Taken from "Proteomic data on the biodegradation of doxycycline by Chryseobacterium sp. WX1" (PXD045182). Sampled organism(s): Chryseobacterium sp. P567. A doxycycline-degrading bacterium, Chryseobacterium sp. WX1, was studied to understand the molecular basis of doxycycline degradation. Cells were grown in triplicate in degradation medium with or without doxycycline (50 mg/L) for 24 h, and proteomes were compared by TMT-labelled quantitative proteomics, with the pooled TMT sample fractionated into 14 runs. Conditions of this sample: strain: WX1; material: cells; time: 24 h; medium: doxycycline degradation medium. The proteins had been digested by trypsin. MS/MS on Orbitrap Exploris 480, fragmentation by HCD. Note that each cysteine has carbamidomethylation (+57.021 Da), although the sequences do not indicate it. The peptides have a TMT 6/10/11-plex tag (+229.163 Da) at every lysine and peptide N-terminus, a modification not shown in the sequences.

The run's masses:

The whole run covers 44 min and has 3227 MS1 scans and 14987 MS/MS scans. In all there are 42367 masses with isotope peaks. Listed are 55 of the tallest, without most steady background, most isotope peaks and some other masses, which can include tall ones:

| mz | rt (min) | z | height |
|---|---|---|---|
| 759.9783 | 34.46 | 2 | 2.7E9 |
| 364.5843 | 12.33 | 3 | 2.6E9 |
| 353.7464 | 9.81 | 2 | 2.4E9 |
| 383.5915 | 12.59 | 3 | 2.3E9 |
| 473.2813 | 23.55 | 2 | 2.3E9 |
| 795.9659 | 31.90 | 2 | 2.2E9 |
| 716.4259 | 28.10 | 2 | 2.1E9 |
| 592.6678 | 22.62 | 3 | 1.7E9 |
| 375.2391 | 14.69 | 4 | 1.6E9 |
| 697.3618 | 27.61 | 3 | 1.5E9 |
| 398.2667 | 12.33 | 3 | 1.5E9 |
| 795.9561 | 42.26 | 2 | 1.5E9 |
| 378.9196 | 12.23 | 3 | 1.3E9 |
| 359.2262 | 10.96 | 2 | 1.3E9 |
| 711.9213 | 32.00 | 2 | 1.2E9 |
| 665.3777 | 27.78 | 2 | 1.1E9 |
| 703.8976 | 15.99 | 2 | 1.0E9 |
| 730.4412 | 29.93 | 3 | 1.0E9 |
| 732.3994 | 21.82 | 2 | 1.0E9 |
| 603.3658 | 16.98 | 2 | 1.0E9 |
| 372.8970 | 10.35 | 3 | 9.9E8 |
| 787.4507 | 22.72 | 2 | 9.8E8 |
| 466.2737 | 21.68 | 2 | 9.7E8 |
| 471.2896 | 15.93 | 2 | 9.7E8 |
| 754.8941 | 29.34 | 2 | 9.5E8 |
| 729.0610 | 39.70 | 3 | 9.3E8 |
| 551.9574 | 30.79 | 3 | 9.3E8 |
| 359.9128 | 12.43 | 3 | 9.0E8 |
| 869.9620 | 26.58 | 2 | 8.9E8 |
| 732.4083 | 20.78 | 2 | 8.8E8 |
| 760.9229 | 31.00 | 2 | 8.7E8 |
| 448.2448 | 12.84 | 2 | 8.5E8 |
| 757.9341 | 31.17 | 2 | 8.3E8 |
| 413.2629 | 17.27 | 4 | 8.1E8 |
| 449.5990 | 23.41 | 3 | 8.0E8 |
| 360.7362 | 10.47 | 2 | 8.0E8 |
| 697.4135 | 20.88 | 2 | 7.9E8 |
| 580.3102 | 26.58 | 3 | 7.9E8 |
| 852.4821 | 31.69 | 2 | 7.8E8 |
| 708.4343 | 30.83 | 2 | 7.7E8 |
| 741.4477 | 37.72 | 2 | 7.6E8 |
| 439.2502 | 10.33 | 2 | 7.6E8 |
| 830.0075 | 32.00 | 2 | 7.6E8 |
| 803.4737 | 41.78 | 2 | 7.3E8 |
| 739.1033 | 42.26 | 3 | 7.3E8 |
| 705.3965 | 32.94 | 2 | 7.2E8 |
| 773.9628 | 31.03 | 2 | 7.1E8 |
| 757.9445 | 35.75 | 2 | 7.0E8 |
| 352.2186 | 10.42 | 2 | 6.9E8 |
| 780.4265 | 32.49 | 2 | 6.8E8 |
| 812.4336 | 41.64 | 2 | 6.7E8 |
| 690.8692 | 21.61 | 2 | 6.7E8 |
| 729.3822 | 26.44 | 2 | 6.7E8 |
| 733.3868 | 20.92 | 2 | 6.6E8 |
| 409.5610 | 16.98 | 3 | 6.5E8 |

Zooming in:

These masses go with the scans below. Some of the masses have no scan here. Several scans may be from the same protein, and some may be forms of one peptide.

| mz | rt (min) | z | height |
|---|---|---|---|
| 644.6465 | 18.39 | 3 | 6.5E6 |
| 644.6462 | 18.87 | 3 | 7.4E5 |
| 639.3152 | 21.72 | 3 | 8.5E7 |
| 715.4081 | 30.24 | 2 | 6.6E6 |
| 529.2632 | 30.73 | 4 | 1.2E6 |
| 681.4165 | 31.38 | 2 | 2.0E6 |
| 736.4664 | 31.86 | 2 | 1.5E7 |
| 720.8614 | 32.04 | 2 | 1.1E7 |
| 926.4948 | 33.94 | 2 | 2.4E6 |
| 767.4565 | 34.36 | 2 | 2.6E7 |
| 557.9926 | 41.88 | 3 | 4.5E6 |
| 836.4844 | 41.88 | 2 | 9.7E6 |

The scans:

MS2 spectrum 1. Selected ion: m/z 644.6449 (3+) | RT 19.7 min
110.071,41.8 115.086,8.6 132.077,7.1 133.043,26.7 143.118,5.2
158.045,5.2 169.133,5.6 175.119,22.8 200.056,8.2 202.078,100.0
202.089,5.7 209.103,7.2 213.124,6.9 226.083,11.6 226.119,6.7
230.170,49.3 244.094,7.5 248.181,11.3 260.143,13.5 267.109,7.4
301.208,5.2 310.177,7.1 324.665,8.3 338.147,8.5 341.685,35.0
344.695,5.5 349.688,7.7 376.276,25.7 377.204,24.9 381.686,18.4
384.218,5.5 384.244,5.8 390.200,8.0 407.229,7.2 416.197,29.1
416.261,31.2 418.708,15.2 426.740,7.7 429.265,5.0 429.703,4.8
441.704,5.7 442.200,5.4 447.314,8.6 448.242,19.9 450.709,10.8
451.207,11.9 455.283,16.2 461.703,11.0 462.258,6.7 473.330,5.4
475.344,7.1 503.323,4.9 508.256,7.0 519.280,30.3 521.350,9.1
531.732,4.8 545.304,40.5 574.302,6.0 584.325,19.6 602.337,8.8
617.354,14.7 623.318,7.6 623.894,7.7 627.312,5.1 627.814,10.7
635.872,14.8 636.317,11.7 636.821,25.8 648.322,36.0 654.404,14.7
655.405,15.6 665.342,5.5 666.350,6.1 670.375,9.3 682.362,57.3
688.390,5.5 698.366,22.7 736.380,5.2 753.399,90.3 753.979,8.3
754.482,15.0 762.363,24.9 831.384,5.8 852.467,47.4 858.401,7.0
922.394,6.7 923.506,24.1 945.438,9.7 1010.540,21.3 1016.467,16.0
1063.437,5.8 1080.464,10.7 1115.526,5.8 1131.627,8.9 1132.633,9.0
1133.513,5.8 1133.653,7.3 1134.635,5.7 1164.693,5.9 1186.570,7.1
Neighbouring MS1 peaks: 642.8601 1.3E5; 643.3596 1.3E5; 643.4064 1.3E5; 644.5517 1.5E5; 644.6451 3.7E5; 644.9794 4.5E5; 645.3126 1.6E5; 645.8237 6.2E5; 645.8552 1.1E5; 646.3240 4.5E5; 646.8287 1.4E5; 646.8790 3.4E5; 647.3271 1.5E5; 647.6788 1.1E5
Best match: M[+15.9949]AAENCSAVAHEAGLR
Reliability: 0.99
Alternatives: none found
Fragment ions:
  753.40 y7
  682.36 y6
  230.17 intact tag
  852.47 y8
  110.07 imm H
  545.30 y5
  648.32 b4
  341.69 y6++
  416.26 y4
  519.28 b3
  133.04 imm C(cam)
  762.36 b5
  377.20 b1
  923.51 y9
  175.12 y1
  698.37 b5-CH4SO
  1010.54 y10
  448.24 b2
  584.33 b4-CH4SO
  455.28 b3-CH4SO
  1016.47 b8-CH4SO
  226.08 internal EN-H2O
  1080.46 b8
  338.15 internal AHE
  426.74 y8++
  623.32 p-CH4SO+++
  244.09 internal EN
  267.11 internal HE
  209.10 internal AH
  1186.57 b10-CH4SO
  858.40 b6-CH4SO
  922.39 b6
  462.26 y9++
  1063.44 b8-NH3
  384.24 b2-CH4SO
  665.34 y6-NH3
  736.38 y7-NH3

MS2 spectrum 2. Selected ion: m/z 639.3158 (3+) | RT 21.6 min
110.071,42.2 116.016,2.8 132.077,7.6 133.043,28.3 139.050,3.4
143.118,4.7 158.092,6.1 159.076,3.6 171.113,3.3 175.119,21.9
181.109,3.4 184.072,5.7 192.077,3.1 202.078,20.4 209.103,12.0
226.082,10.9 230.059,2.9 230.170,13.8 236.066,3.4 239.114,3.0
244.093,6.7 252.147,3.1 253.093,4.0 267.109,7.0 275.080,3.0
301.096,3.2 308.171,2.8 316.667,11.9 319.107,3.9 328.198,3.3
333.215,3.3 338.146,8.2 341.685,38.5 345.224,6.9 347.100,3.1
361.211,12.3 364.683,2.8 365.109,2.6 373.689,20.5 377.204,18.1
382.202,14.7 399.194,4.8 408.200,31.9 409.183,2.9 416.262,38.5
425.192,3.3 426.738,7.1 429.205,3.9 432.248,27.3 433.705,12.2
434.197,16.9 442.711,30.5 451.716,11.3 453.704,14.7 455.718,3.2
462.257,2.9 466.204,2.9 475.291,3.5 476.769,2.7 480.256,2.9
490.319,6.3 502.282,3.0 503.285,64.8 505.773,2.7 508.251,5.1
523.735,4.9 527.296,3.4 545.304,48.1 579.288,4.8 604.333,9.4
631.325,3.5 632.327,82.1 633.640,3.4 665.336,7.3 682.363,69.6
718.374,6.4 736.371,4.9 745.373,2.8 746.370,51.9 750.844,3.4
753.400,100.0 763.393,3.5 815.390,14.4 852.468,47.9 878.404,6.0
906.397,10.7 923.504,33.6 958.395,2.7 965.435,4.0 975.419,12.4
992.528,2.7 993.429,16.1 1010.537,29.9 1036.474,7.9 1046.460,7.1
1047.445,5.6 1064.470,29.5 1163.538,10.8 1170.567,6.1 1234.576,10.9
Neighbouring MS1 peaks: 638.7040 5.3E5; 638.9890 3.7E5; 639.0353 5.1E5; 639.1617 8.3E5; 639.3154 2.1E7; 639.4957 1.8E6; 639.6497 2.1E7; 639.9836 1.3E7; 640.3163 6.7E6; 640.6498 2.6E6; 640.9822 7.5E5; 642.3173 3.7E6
Compared with scan 1, the neutral mass is about 15.99 Da lighter. Shared peaks include scan 1's y6, y6++, y7, y8, y8++, y9, y9++ and y10. Moved by the same mass: scan 1's b1 to 361.21, b2 to 432.25, b3 to 503.29, b4 to 632.33, b5 to 746.37.
Best match: MAAENCSAVAHEAGLR
Reliability: 0.99
Alternatives: none found
Fragment ions:
  753.40 y7
  632.33 b4
  682.36 y6
  503.29 b3
  746.37 b5
  545.30 y5
  852.47 y8
  110.07 imm H
  341.69 y6++
  416.26 y4
  923.50 y9
  1010.54 y10
  1064.47 b8
  133.04 imm C(cam)
  432.25 b2
  175.12 y1
  377.20 y7++
  993.43 b7
  230.17 intact tag
  975.42 b7-H2O
  361.21 b1
  209.10 internal AH
  1234.58 b10
  226.08 internal EN-H2O
  1163.54 b9
  906.40 b6
  604.33 a4
  338.15 internal AHE
  1036.47 a8
  665.34 y6-NH3
  1046.46 b8-H2O
  426.74 y8++
  267.11 internal HE
  345.22 y3
  244.09 internal EN
  718.37 a5
  1170.57 y11
  158.09 y1-NH3
  878.40 a6
  1047.45 b8-NH3
  736.37 y7-NH3
  143.12 internal AV-CO
  965.44 a7
  319.11 internal CSA
  159.08 internal SA
  475.29 a3
  633.64 p-NH3+++
  181.11 internal AH-CO
  527.30 y5-H2O
  750.84 b12++
  333.22 a1
  171.11 internal AV
  328.20 y3-NH3
  301.10 internal CSA-H2O
  275.08 internal NC
  239.11 internal HE-CO
  409.18 internal AHEA
  462.26 y9++
  308.17 internal VAH
  505.77 y10++
  992.53 y10-H2O

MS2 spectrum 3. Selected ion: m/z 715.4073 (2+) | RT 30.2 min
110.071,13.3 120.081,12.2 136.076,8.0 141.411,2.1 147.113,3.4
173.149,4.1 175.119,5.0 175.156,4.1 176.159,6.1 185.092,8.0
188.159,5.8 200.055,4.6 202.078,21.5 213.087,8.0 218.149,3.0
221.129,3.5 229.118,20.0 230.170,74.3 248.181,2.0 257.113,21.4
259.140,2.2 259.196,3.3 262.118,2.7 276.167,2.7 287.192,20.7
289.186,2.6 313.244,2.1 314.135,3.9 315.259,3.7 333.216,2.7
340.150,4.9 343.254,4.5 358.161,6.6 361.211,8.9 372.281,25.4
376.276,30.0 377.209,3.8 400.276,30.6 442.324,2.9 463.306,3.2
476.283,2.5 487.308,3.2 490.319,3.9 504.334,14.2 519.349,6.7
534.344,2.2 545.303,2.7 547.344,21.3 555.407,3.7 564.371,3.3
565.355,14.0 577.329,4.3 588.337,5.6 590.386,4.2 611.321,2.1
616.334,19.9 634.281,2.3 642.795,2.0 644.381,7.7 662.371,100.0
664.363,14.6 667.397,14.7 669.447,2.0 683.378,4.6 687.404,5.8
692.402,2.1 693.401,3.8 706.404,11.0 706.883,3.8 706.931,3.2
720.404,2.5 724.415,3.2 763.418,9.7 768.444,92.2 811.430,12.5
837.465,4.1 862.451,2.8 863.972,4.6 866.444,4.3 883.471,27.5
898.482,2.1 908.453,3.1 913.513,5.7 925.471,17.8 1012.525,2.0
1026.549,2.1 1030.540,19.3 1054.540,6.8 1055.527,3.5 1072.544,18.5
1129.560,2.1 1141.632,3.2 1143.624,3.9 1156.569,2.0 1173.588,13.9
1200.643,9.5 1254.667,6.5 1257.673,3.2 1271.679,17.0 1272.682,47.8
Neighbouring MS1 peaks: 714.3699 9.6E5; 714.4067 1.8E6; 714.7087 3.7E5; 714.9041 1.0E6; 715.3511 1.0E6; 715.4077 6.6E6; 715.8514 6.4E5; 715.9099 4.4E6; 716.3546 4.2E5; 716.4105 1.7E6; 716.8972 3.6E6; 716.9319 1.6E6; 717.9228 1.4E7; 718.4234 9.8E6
Best match: GIFN[+0.9840]TYQK
Reliability: 0.99
Alternatives: none found
Fragment ions:
  662.37 b4
  768.44 y4
  230.17 intact tag
  400.28 b2
  376.28 y1
  883.47 y5
  372.28 a2
  547.34 b3
  287.19 b1
  1030.54 y6
  667.40 y3
  504.33 y2
  120.08 imm F
  706.40 p-H2O++
  763.42 b5
  136.08 imm Y
  1054.54 b7
  519.35 a3
  866.44 y5-NH3
  1143.62 y7
  259.20 a1
  487.31 y2-NH3
  1026.55 a7
  1012.53 y6-H2O

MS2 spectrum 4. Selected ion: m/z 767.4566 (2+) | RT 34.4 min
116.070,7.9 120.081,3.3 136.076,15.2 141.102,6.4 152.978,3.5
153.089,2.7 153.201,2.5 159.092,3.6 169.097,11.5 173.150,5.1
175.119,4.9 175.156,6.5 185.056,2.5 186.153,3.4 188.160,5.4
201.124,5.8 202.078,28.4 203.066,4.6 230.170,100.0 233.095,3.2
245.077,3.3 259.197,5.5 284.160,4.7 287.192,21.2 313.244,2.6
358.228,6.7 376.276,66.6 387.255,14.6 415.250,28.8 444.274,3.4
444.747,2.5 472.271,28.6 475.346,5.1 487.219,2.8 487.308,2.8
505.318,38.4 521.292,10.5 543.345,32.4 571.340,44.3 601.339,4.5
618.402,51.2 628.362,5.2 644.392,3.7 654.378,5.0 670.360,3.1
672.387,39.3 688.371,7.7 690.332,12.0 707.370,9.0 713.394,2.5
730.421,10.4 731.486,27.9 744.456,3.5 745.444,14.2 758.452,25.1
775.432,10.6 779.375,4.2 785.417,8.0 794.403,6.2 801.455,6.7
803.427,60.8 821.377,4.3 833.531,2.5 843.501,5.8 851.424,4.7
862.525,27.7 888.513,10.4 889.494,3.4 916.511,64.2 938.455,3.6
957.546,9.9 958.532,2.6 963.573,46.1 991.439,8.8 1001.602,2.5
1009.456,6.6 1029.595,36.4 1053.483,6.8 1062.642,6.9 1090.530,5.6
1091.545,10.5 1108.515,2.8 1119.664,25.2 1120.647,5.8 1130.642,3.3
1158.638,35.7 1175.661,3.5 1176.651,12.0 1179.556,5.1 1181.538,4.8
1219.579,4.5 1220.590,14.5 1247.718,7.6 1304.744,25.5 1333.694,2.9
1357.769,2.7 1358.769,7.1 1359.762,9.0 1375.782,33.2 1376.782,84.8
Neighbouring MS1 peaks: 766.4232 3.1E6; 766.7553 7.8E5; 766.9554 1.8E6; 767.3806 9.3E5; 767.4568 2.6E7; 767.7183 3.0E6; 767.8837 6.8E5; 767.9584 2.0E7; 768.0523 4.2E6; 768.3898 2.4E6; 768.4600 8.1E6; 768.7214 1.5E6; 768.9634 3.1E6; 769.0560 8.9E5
Best match: GQGVTMILEK
Reliability: 0.50
Alternatives: GQGVTMIIEK - 0.50
Fragment ions under the best match:
  230.17 intact tag
  376.28 y1
  916.51 b7
  803.43 b6
  618.40 y3
  963.57 y6
  571.34 b4
  672.39 b5
  505.32 y2
  1029.60 b8
  1158.64 b9
  543.35 a4
  415.25 b2
  472.27 b3
  731.49 y4
  862.53 y5
  1119.66 y8
  758.45 p-H2O++
  287.19 b1
  387.26 a2
  775.43 a6
  888.51 a7
  785.42 b6-H2O
  1247.72 y9
  1062.64 y7
  201.12 internal VT
  259.20 a1
  654.38 b5-H2O
  644.39 a5
  444.27 a3
  1130.64 a9
  233.10 internal TM
  487.31 y2-H2O
  1001.60 a8

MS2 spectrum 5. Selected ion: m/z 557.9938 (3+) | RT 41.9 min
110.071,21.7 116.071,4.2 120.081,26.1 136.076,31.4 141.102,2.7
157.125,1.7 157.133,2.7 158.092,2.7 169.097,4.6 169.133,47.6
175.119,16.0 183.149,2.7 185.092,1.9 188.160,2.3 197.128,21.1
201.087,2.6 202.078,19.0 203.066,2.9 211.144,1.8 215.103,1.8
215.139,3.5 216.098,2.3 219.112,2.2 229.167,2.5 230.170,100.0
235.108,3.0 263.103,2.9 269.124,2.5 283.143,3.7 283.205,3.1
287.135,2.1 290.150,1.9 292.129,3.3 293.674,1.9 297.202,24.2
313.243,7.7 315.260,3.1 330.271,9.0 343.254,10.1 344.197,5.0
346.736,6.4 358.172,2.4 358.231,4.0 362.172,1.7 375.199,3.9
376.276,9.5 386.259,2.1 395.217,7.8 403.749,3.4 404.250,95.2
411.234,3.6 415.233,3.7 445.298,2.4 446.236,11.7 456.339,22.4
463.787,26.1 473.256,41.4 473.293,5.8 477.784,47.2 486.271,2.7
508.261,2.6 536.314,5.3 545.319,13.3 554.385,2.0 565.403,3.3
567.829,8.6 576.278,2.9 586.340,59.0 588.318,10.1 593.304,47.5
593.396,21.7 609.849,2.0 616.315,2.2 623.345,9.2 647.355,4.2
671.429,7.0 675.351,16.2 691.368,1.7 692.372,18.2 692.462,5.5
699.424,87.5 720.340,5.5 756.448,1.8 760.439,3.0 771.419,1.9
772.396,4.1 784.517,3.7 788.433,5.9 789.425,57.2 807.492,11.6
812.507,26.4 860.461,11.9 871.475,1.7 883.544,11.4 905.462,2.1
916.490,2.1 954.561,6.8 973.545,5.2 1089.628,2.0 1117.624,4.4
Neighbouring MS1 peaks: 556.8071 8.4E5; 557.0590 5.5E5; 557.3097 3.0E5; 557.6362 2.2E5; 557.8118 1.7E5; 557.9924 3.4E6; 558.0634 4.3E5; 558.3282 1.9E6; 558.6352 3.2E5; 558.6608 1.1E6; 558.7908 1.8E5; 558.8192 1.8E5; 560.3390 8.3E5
Best match: QDLLLAPVFAAER
Reliability: 0.99
Alternatives: none found
Fragment ions:
  230.17 intact tag
  699.42 b4
  586.34 b3
  789.43 y7
  593.30 y5
  473.26 b2
  812.51 b5
  120.08 imm F
  692.37 y6
  675.35 y6-NH3
  175.12 y1
  860.46 y8
  446.24 y4
  883.54 b6
  395.22 y7++
  671.43 a4
  973.55 y9
  344.20 internal PVF
  772.40 y7-NH3
  358.23 b1
  375.20 y3
  415.23 internal APVF
  784.52 a5
  576.28 y5-NH3
  486.27 internal PVFAA
  158.09 y1-NH3
  358.17 y3-NH3
  287.14 y2-NH3
  771.42 y7-H2O
  290.15 internal FAA

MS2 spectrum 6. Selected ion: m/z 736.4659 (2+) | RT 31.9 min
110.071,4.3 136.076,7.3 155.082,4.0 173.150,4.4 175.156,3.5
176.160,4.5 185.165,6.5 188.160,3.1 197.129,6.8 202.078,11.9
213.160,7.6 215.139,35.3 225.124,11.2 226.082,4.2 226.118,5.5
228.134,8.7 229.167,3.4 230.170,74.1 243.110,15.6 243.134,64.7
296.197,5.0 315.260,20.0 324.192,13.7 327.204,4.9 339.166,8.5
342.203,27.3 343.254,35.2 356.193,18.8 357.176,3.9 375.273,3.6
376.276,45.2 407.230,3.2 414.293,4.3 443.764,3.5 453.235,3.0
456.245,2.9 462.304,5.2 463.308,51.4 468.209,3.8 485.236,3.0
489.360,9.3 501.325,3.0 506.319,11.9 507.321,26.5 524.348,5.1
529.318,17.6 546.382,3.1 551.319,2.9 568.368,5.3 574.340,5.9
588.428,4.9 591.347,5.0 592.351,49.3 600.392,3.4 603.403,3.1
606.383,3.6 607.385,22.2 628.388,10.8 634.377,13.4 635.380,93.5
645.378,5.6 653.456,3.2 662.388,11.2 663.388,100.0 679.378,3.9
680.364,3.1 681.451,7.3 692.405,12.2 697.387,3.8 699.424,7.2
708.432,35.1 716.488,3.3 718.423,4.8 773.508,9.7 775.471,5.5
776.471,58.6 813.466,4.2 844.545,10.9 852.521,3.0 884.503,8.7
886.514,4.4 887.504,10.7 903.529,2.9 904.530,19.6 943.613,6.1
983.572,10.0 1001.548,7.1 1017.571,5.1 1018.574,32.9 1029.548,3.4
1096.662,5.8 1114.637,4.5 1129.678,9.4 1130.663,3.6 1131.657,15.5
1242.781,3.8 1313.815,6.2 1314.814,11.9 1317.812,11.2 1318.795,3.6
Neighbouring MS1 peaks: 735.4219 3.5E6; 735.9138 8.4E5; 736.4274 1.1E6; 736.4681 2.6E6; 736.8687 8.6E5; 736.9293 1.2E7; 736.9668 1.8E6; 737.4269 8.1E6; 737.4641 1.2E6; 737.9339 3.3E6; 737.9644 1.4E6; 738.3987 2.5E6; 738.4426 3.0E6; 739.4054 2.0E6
Best match: LGEVAGGAVIK
Reliability: 0.99
Alternatives: none found
Fragment ions:
  230.17 intact tag
  376.28 y1
  343.25 b1
  315.26 a1
  529.32 b3
  844.55 y7
  628.39 b4
  983.57 b9
  773.51 y6
  1129.68 y10
  489.36 y2
  884.50 b8
  699.42 b5
  943.61 y8
  1096.66 b10
  588.43 y3
  813.47 b7
  600.39 a4
  716.49 y5
  501.33 a3

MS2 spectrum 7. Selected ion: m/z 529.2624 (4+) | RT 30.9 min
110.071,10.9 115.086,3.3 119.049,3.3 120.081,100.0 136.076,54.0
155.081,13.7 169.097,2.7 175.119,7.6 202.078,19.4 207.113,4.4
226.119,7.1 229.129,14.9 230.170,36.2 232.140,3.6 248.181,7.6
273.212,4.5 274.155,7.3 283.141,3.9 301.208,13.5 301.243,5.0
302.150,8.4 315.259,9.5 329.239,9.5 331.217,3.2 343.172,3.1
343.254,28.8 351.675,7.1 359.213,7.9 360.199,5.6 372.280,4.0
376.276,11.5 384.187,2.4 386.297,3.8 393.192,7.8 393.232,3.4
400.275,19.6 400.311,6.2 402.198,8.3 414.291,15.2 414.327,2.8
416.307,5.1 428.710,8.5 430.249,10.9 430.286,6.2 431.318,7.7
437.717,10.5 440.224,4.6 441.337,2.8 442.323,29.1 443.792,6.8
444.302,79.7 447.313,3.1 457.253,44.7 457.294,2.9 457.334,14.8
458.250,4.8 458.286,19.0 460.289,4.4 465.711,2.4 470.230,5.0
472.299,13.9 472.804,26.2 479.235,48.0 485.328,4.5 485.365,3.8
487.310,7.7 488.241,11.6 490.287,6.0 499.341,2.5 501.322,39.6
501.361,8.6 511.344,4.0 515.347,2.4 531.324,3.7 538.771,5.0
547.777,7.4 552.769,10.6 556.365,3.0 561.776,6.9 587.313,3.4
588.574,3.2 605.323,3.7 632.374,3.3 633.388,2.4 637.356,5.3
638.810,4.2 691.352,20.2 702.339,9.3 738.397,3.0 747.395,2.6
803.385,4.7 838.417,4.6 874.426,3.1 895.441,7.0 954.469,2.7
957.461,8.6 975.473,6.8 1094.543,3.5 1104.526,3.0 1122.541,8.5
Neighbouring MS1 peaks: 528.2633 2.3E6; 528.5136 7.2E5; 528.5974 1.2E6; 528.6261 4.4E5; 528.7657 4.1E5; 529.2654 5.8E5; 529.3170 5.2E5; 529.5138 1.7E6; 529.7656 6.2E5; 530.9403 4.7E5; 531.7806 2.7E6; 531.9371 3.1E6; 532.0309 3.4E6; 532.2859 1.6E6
Best match: YHGN[+0.9840]TATFPGFYAPQGR
Reliability: 0.98
Alternatives: none found
Fragment ions:
  120.08 imm F
  136.08 imm Y
  479.24 b7-H2O++
  457.25 y4
  230.17 intact tag
  691.35 y6
  229.13 y4++
  155.08 internal PG
  488.24 b7++
  110.07 imm H
  552.77 b8-H2O++
  437.72 b6++
  702.34 b4
  957.46 b7-H2O
  428.71 b6-H2O++
  1122.54 b8
  302.15 internal FPG
  402.20 b5++
  393.19 b5-H2O++
  175.12 y1
  226.12 internal PQ
  351.68 b4++
  895.44 y8
  561.78 b8++
  975.47 b7
  360.20 y3
  803.39 b5
  440.22 y4-NH3
  838.42 y7
  638.81 b10++
  283.14 internal PQG
  232.14 y2
  1094.54 a8
  587.31 b3
  393.23 b1
  874.43 b6
  343.17 y3-NH3
  1104.53 b8-H2O
  169.10 internal AP

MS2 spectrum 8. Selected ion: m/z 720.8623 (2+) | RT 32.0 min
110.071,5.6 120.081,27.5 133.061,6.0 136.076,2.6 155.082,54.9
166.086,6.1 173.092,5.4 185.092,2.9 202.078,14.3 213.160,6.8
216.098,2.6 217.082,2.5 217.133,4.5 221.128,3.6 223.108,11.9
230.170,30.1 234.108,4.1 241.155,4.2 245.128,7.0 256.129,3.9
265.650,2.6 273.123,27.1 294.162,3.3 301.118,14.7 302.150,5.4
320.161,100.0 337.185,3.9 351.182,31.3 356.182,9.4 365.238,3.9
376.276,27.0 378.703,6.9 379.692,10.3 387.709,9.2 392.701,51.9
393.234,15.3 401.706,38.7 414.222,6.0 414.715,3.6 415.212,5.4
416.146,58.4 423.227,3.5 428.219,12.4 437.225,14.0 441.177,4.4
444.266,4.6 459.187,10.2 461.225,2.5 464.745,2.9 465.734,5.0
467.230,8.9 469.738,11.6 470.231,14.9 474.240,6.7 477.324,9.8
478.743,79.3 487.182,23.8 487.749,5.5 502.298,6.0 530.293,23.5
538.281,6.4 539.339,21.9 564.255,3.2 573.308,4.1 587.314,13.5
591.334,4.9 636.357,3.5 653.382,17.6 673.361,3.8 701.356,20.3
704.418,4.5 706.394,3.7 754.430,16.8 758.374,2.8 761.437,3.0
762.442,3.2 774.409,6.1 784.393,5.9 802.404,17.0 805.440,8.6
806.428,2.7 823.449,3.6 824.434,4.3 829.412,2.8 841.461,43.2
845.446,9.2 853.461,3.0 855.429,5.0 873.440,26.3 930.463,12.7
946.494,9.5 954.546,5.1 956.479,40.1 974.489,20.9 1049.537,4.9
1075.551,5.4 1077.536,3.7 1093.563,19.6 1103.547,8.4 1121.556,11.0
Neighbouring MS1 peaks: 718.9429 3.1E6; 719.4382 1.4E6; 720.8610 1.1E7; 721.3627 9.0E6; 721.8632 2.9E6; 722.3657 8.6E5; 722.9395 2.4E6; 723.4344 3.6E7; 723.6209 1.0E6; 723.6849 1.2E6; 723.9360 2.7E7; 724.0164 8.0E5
Best match: YHGNTATFPGF
Reliability: 0.99
Alternatives: none found
Fragment ions:
  320.16 y3
  478.74 b7-H2O++
  155.08 internal PG
  392.70 b5-H2O++
  956.48 b7-H2O
  401.71 b5++
  230.17 intact tag
  120.08 imm F
  873.44 b6
  530.29 b2
  974.49 b7
  701.36 b4
  1093.56 a8
  802.40 b5
  393.23 b1
  437.23 b6++
  587.31 b3
  428.22 b6-H2O++
  223.11 y2
  1121.56 b8
  946.49 a7
  845.45 a6
  467.23 y4
  1103.55 b8-H2O
  245.13 internal FP
  774.41 a5
  166.09 y1
  502.30 a2
  784.39 b5-H2O
  110.07 imm H
  487.75 b7++
  173.09 internal TA
  302.15 y3-H2O
  855.43 b6-H2O
  217.13 internal FP-CO
  365.24 a1
  673.36 a4
  216.10 internal NT
  136.08 imm Y

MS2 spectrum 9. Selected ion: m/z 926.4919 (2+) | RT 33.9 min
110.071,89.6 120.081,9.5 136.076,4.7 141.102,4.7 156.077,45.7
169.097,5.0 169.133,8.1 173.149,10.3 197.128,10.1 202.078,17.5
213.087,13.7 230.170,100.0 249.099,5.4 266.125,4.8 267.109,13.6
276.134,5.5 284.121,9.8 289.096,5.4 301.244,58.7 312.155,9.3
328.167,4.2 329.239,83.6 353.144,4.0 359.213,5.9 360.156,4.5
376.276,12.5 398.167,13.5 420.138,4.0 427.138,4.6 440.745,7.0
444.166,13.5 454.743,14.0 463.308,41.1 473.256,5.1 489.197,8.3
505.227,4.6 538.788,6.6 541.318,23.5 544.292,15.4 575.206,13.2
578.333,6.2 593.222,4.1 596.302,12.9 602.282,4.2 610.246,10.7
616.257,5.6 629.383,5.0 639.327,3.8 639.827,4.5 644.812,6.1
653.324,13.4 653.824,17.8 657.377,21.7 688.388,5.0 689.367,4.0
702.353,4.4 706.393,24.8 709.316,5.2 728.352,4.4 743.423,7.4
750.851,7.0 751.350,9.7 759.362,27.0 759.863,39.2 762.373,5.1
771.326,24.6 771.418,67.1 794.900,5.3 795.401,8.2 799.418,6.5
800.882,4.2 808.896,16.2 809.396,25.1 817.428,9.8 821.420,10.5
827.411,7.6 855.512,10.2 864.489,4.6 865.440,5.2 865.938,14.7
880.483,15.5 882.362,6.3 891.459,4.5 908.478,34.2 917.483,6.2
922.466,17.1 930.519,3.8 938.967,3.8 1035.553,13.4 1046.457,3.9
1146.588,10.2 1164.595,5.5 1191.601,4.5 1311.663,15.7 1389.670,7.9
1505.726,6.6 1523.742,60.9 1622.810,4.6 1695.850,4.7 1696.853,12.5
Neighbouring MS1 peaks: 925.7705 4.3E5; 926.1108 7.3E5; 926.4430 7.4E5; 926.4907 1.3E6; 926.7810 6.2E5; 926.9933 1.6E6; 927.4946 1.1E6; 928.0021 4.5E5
Best match: VPDFELTDQN[+0.9840]SK
Reliability: 0.99
Alternatives: none found
Fragment ions:
  230.17 intact tag
  329.24 b1
  1523.74 y11
  301.24 a1
  463.31 y2
  706.39 y4
  541.32 b3
  922.47 y6
  1311.66 y9
  1035.55 y7
  376.28 y1
  821.42 y5
  1146.59 b8
  817.43 b5
  120.08 imm F
  489.20 internal PDFE
  1389.67 b10
  1505.73 y11-H2O
  799.42 b5-H2O
  578.33 y3
  917.48 p-H2O++
  1164.60 y8
  762.37 y11++
  688.39 b4
  505.23 internal DFEL
  360.16 internal PDF
  602.28 internal PDFEL
  689.37 y4-NH3
  930.52 b6

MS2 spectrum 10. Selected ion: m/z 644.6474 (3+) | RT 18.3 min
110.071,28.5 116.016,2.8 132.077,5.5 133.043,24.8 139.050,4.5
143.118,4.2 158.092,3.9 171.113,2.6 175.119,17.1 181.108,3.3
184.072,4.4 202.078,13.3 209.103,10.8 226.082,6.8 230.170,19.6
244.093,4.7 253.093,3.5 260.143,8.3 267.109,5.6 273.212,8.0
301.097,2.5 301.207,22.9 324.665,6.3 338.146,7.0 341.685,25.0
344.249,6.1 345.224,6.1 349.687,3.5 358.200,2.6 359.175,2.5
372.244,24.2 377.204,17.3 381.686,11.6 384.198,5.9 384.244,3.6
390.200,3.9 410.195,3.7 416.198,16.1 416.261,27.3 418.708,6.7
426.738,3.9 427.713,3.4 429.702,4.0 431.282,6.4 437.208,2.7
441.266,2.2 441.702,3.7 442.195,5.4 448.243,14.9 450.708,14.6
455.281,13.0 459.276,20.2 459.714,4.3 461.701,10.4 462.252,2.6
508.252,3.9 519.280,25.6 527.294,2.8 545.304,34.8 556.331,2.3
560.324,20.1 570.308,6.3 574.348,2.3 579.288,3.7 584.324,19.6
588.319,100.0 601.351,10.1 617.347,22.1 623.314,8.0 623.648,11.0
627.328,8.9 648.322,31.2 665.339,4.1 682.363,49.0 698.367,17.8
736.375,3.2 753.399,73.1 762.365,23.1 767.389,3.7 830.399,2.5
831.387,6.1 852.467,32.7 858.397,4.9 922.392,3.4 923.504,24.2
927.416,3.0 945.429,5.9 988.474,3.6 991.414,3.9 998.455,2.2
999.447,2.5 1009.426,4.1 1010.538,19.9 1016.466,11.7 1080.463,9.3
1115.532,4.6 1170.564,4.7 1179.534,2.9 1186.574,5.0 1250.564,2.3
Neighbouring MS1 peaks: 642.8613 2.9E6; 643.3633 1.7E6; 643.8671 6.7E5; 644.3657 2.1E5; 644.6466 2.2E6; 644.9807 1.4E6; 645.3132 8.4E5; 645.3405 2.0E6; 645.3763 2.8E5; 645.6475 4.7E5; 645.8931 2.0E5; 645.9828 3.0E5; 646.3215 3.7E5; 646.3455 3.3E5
The same precursor as scan 1. Shared peaks include that scan's y6, y6++, y7, y8, y8++, y9, y9++ and y10.
Best match: M[+15.9949]AAENCSAVAHEAGLR
Reliability: 0.99
Alternatives: none found
Fragment ions:
  753.40 y7
  682.36 y6
  545.30 y5
  852.47 y8
  648.32 b4
  110.07 imm H
  416.26 y4
  519.28 b3
  341.69 y6++
  133.04 imm C(cam)
  923.50 y9
  762.37 b5
  1010.54 y10
  230.17 intact tag
  584.32 b4-CH4SO
  698.37 b5-CH4SO
  377.20 b1
  175.12 y1
  448.24 b2
  455.28 b3-CH4SO
  1016.47 b8-CH4SO
  623.65 p-CH4SO+++ isotope
  209.10 internal AH
  1080.46 b8
  623.31 p-CH4SO+++
  338.15 internal AHE
  226.08 internal EN-H2O
  345.22 y3
  945.43 b7-CH4SO
  267.11 internal HE
  1186.57 b10-CH4SO
  858.40 b6-CH4SO
  1170.56 y11
  244.09 internal EN
  1115.53 b9-CH4SO
  143.12 internal AV-CO
  665.34 y6-NH3
  1009.43 b7
  991.41 b7-H2O
  158.09 y1-NH3
  426.74 y8++
  384.24 b2-CH4SO
  922.39 b6
  181.11 internal AH-CO
  736.38 y7-NH3
  1179.53 b9
  527.29 y5-H2O
  171.11 internal AV
  462.25 y9++
  1250.56 b10

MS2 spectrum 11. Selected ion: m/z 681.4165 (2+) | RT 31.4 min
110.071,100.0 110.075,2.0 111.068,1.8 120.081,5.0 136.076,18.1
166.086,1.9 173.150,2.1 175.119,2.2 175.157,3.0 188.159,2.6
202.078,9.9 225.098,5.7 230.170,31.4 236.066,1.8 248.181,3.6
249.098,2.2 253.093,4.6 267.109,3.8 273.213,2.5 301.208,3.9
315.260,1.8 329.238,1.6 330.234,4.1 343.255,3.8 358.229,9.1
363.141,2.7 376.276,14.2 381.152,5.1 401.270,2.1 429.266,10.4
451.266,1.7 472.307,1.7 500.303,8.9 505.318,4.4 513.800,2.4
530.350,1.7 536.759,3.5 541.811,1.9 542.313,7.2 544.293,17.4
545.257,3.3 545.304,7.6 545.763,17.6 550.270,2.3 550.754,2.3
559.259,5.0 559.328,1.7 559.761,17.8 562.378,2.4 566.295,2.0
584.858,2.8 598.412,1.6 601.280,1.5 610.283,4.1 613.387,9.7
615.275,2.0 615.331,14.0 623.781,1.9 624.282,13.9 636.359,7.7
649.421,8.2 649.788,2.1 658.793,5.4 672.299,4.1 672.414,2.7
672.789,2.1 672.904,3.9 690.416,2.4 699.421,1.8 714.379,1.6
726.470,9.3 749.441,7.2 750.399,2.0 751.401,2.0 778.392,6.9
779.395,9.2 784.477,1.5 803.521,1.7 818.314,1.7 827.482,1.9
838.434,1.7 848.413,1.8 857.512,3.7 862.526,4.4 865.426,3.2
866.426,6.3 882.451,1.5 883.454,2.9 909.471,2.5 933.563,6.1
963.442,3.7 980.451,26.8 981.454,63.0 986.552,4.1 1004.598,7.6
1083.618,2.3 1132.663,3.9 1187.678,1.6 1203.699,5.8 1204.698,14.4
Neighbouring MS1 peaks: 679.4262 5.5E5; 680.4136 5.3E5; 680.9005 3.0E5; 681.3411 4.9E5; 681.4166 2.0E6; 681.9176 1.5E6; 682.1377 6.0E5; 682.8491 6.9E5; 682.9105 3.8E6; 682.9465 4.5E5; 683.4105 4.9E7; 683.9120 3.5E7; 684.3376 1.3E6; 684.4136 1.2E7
Best match: QAALLMEK
Reliability: 0.99
Alternatives: none found
Fragment ions:
  230.17 intact tag
  376.28 y1
  429.27 b2
  613.39 b4
  726.47 b5
  358.23 b1
  500.30 b3
  636.36 y3
  1004.60 y7
  749.44 y4
  933.56 y6
  862.53 y5
  505.32 y2
  986.55 b7
  330.23 a1
  672.90 p-NH3++
  857.51 b6
  672.41 p-H2O++
  401.27 a2
  472.31 a3

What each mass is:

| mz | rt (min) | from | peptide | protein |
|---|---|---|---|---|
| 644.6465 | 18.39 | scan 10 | M[+15.9949]AAENCSAVAHEAGLR | rpsK |
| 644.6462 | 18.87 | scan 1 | M[+15.9949]AAENCSAVAHEAGLR | rpsK |
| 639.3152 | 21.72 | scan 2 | MAAENCSAVAHEAGLR | rpsK |
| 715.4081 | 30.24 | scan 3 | GIFN[+0.9840]TYQK | Fumarate hydratase class I (A0A0N0ZW58) |
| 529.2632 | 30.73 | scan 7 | YHGN[+0.9840]TATFPGFYAPQGR | Uridine phosphorylase (A0A0N0IW62) |
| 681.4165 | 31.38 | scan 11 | QAALLMEK | DUF4872 domain-containing protein (A0A411DTN0) |
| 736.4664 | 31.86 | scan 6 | LGEVAGGAVIK | Acetyl-CoA C-acetyltransferase (A0A411DRD9) |
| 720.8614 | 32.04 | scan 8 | YHGNTATFPGF | Uridine phosphorylase (A0A0N0IW62) |
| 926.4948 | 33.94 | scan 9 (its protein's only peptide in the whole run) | VPDFELTDQN[+0.9840]SK | SCO family protein (A0A411DU77) (rests on one peptide) |
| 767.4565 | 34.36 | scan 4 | GQGVTMILEK (I or L uncertain) | Acetyl-CoA C-acetyltransferase (A0A411DRD9) |
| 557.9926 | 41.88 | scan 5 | QDLLLAPVFAAER | Acetyl-CoA C-acetyltransferase (A0A411DRD9) |
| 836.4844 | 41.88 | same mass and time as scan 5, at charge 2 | QDLLLAPVFAAER | Acetyl-CoA C-acetyltransferase (A0A411DRD9) |

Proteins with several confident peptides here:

- Scans 4, 5 and 6: 3 peptides of Acetyl-CoA C-acetyltransferase (EU348_17870, A0A411DRD9, Chryseobacterium indologenes). These scans cover residues 50-60, 301-313 and 413-422 of its 422 residues.
- Scans 7 and 8: 2 peptides of Uridine phosphorylase (AOB46_10640, A0A0N0IW62, Chryseobacterium indologenes). These scans cover residues 191-207 of its 284 residues.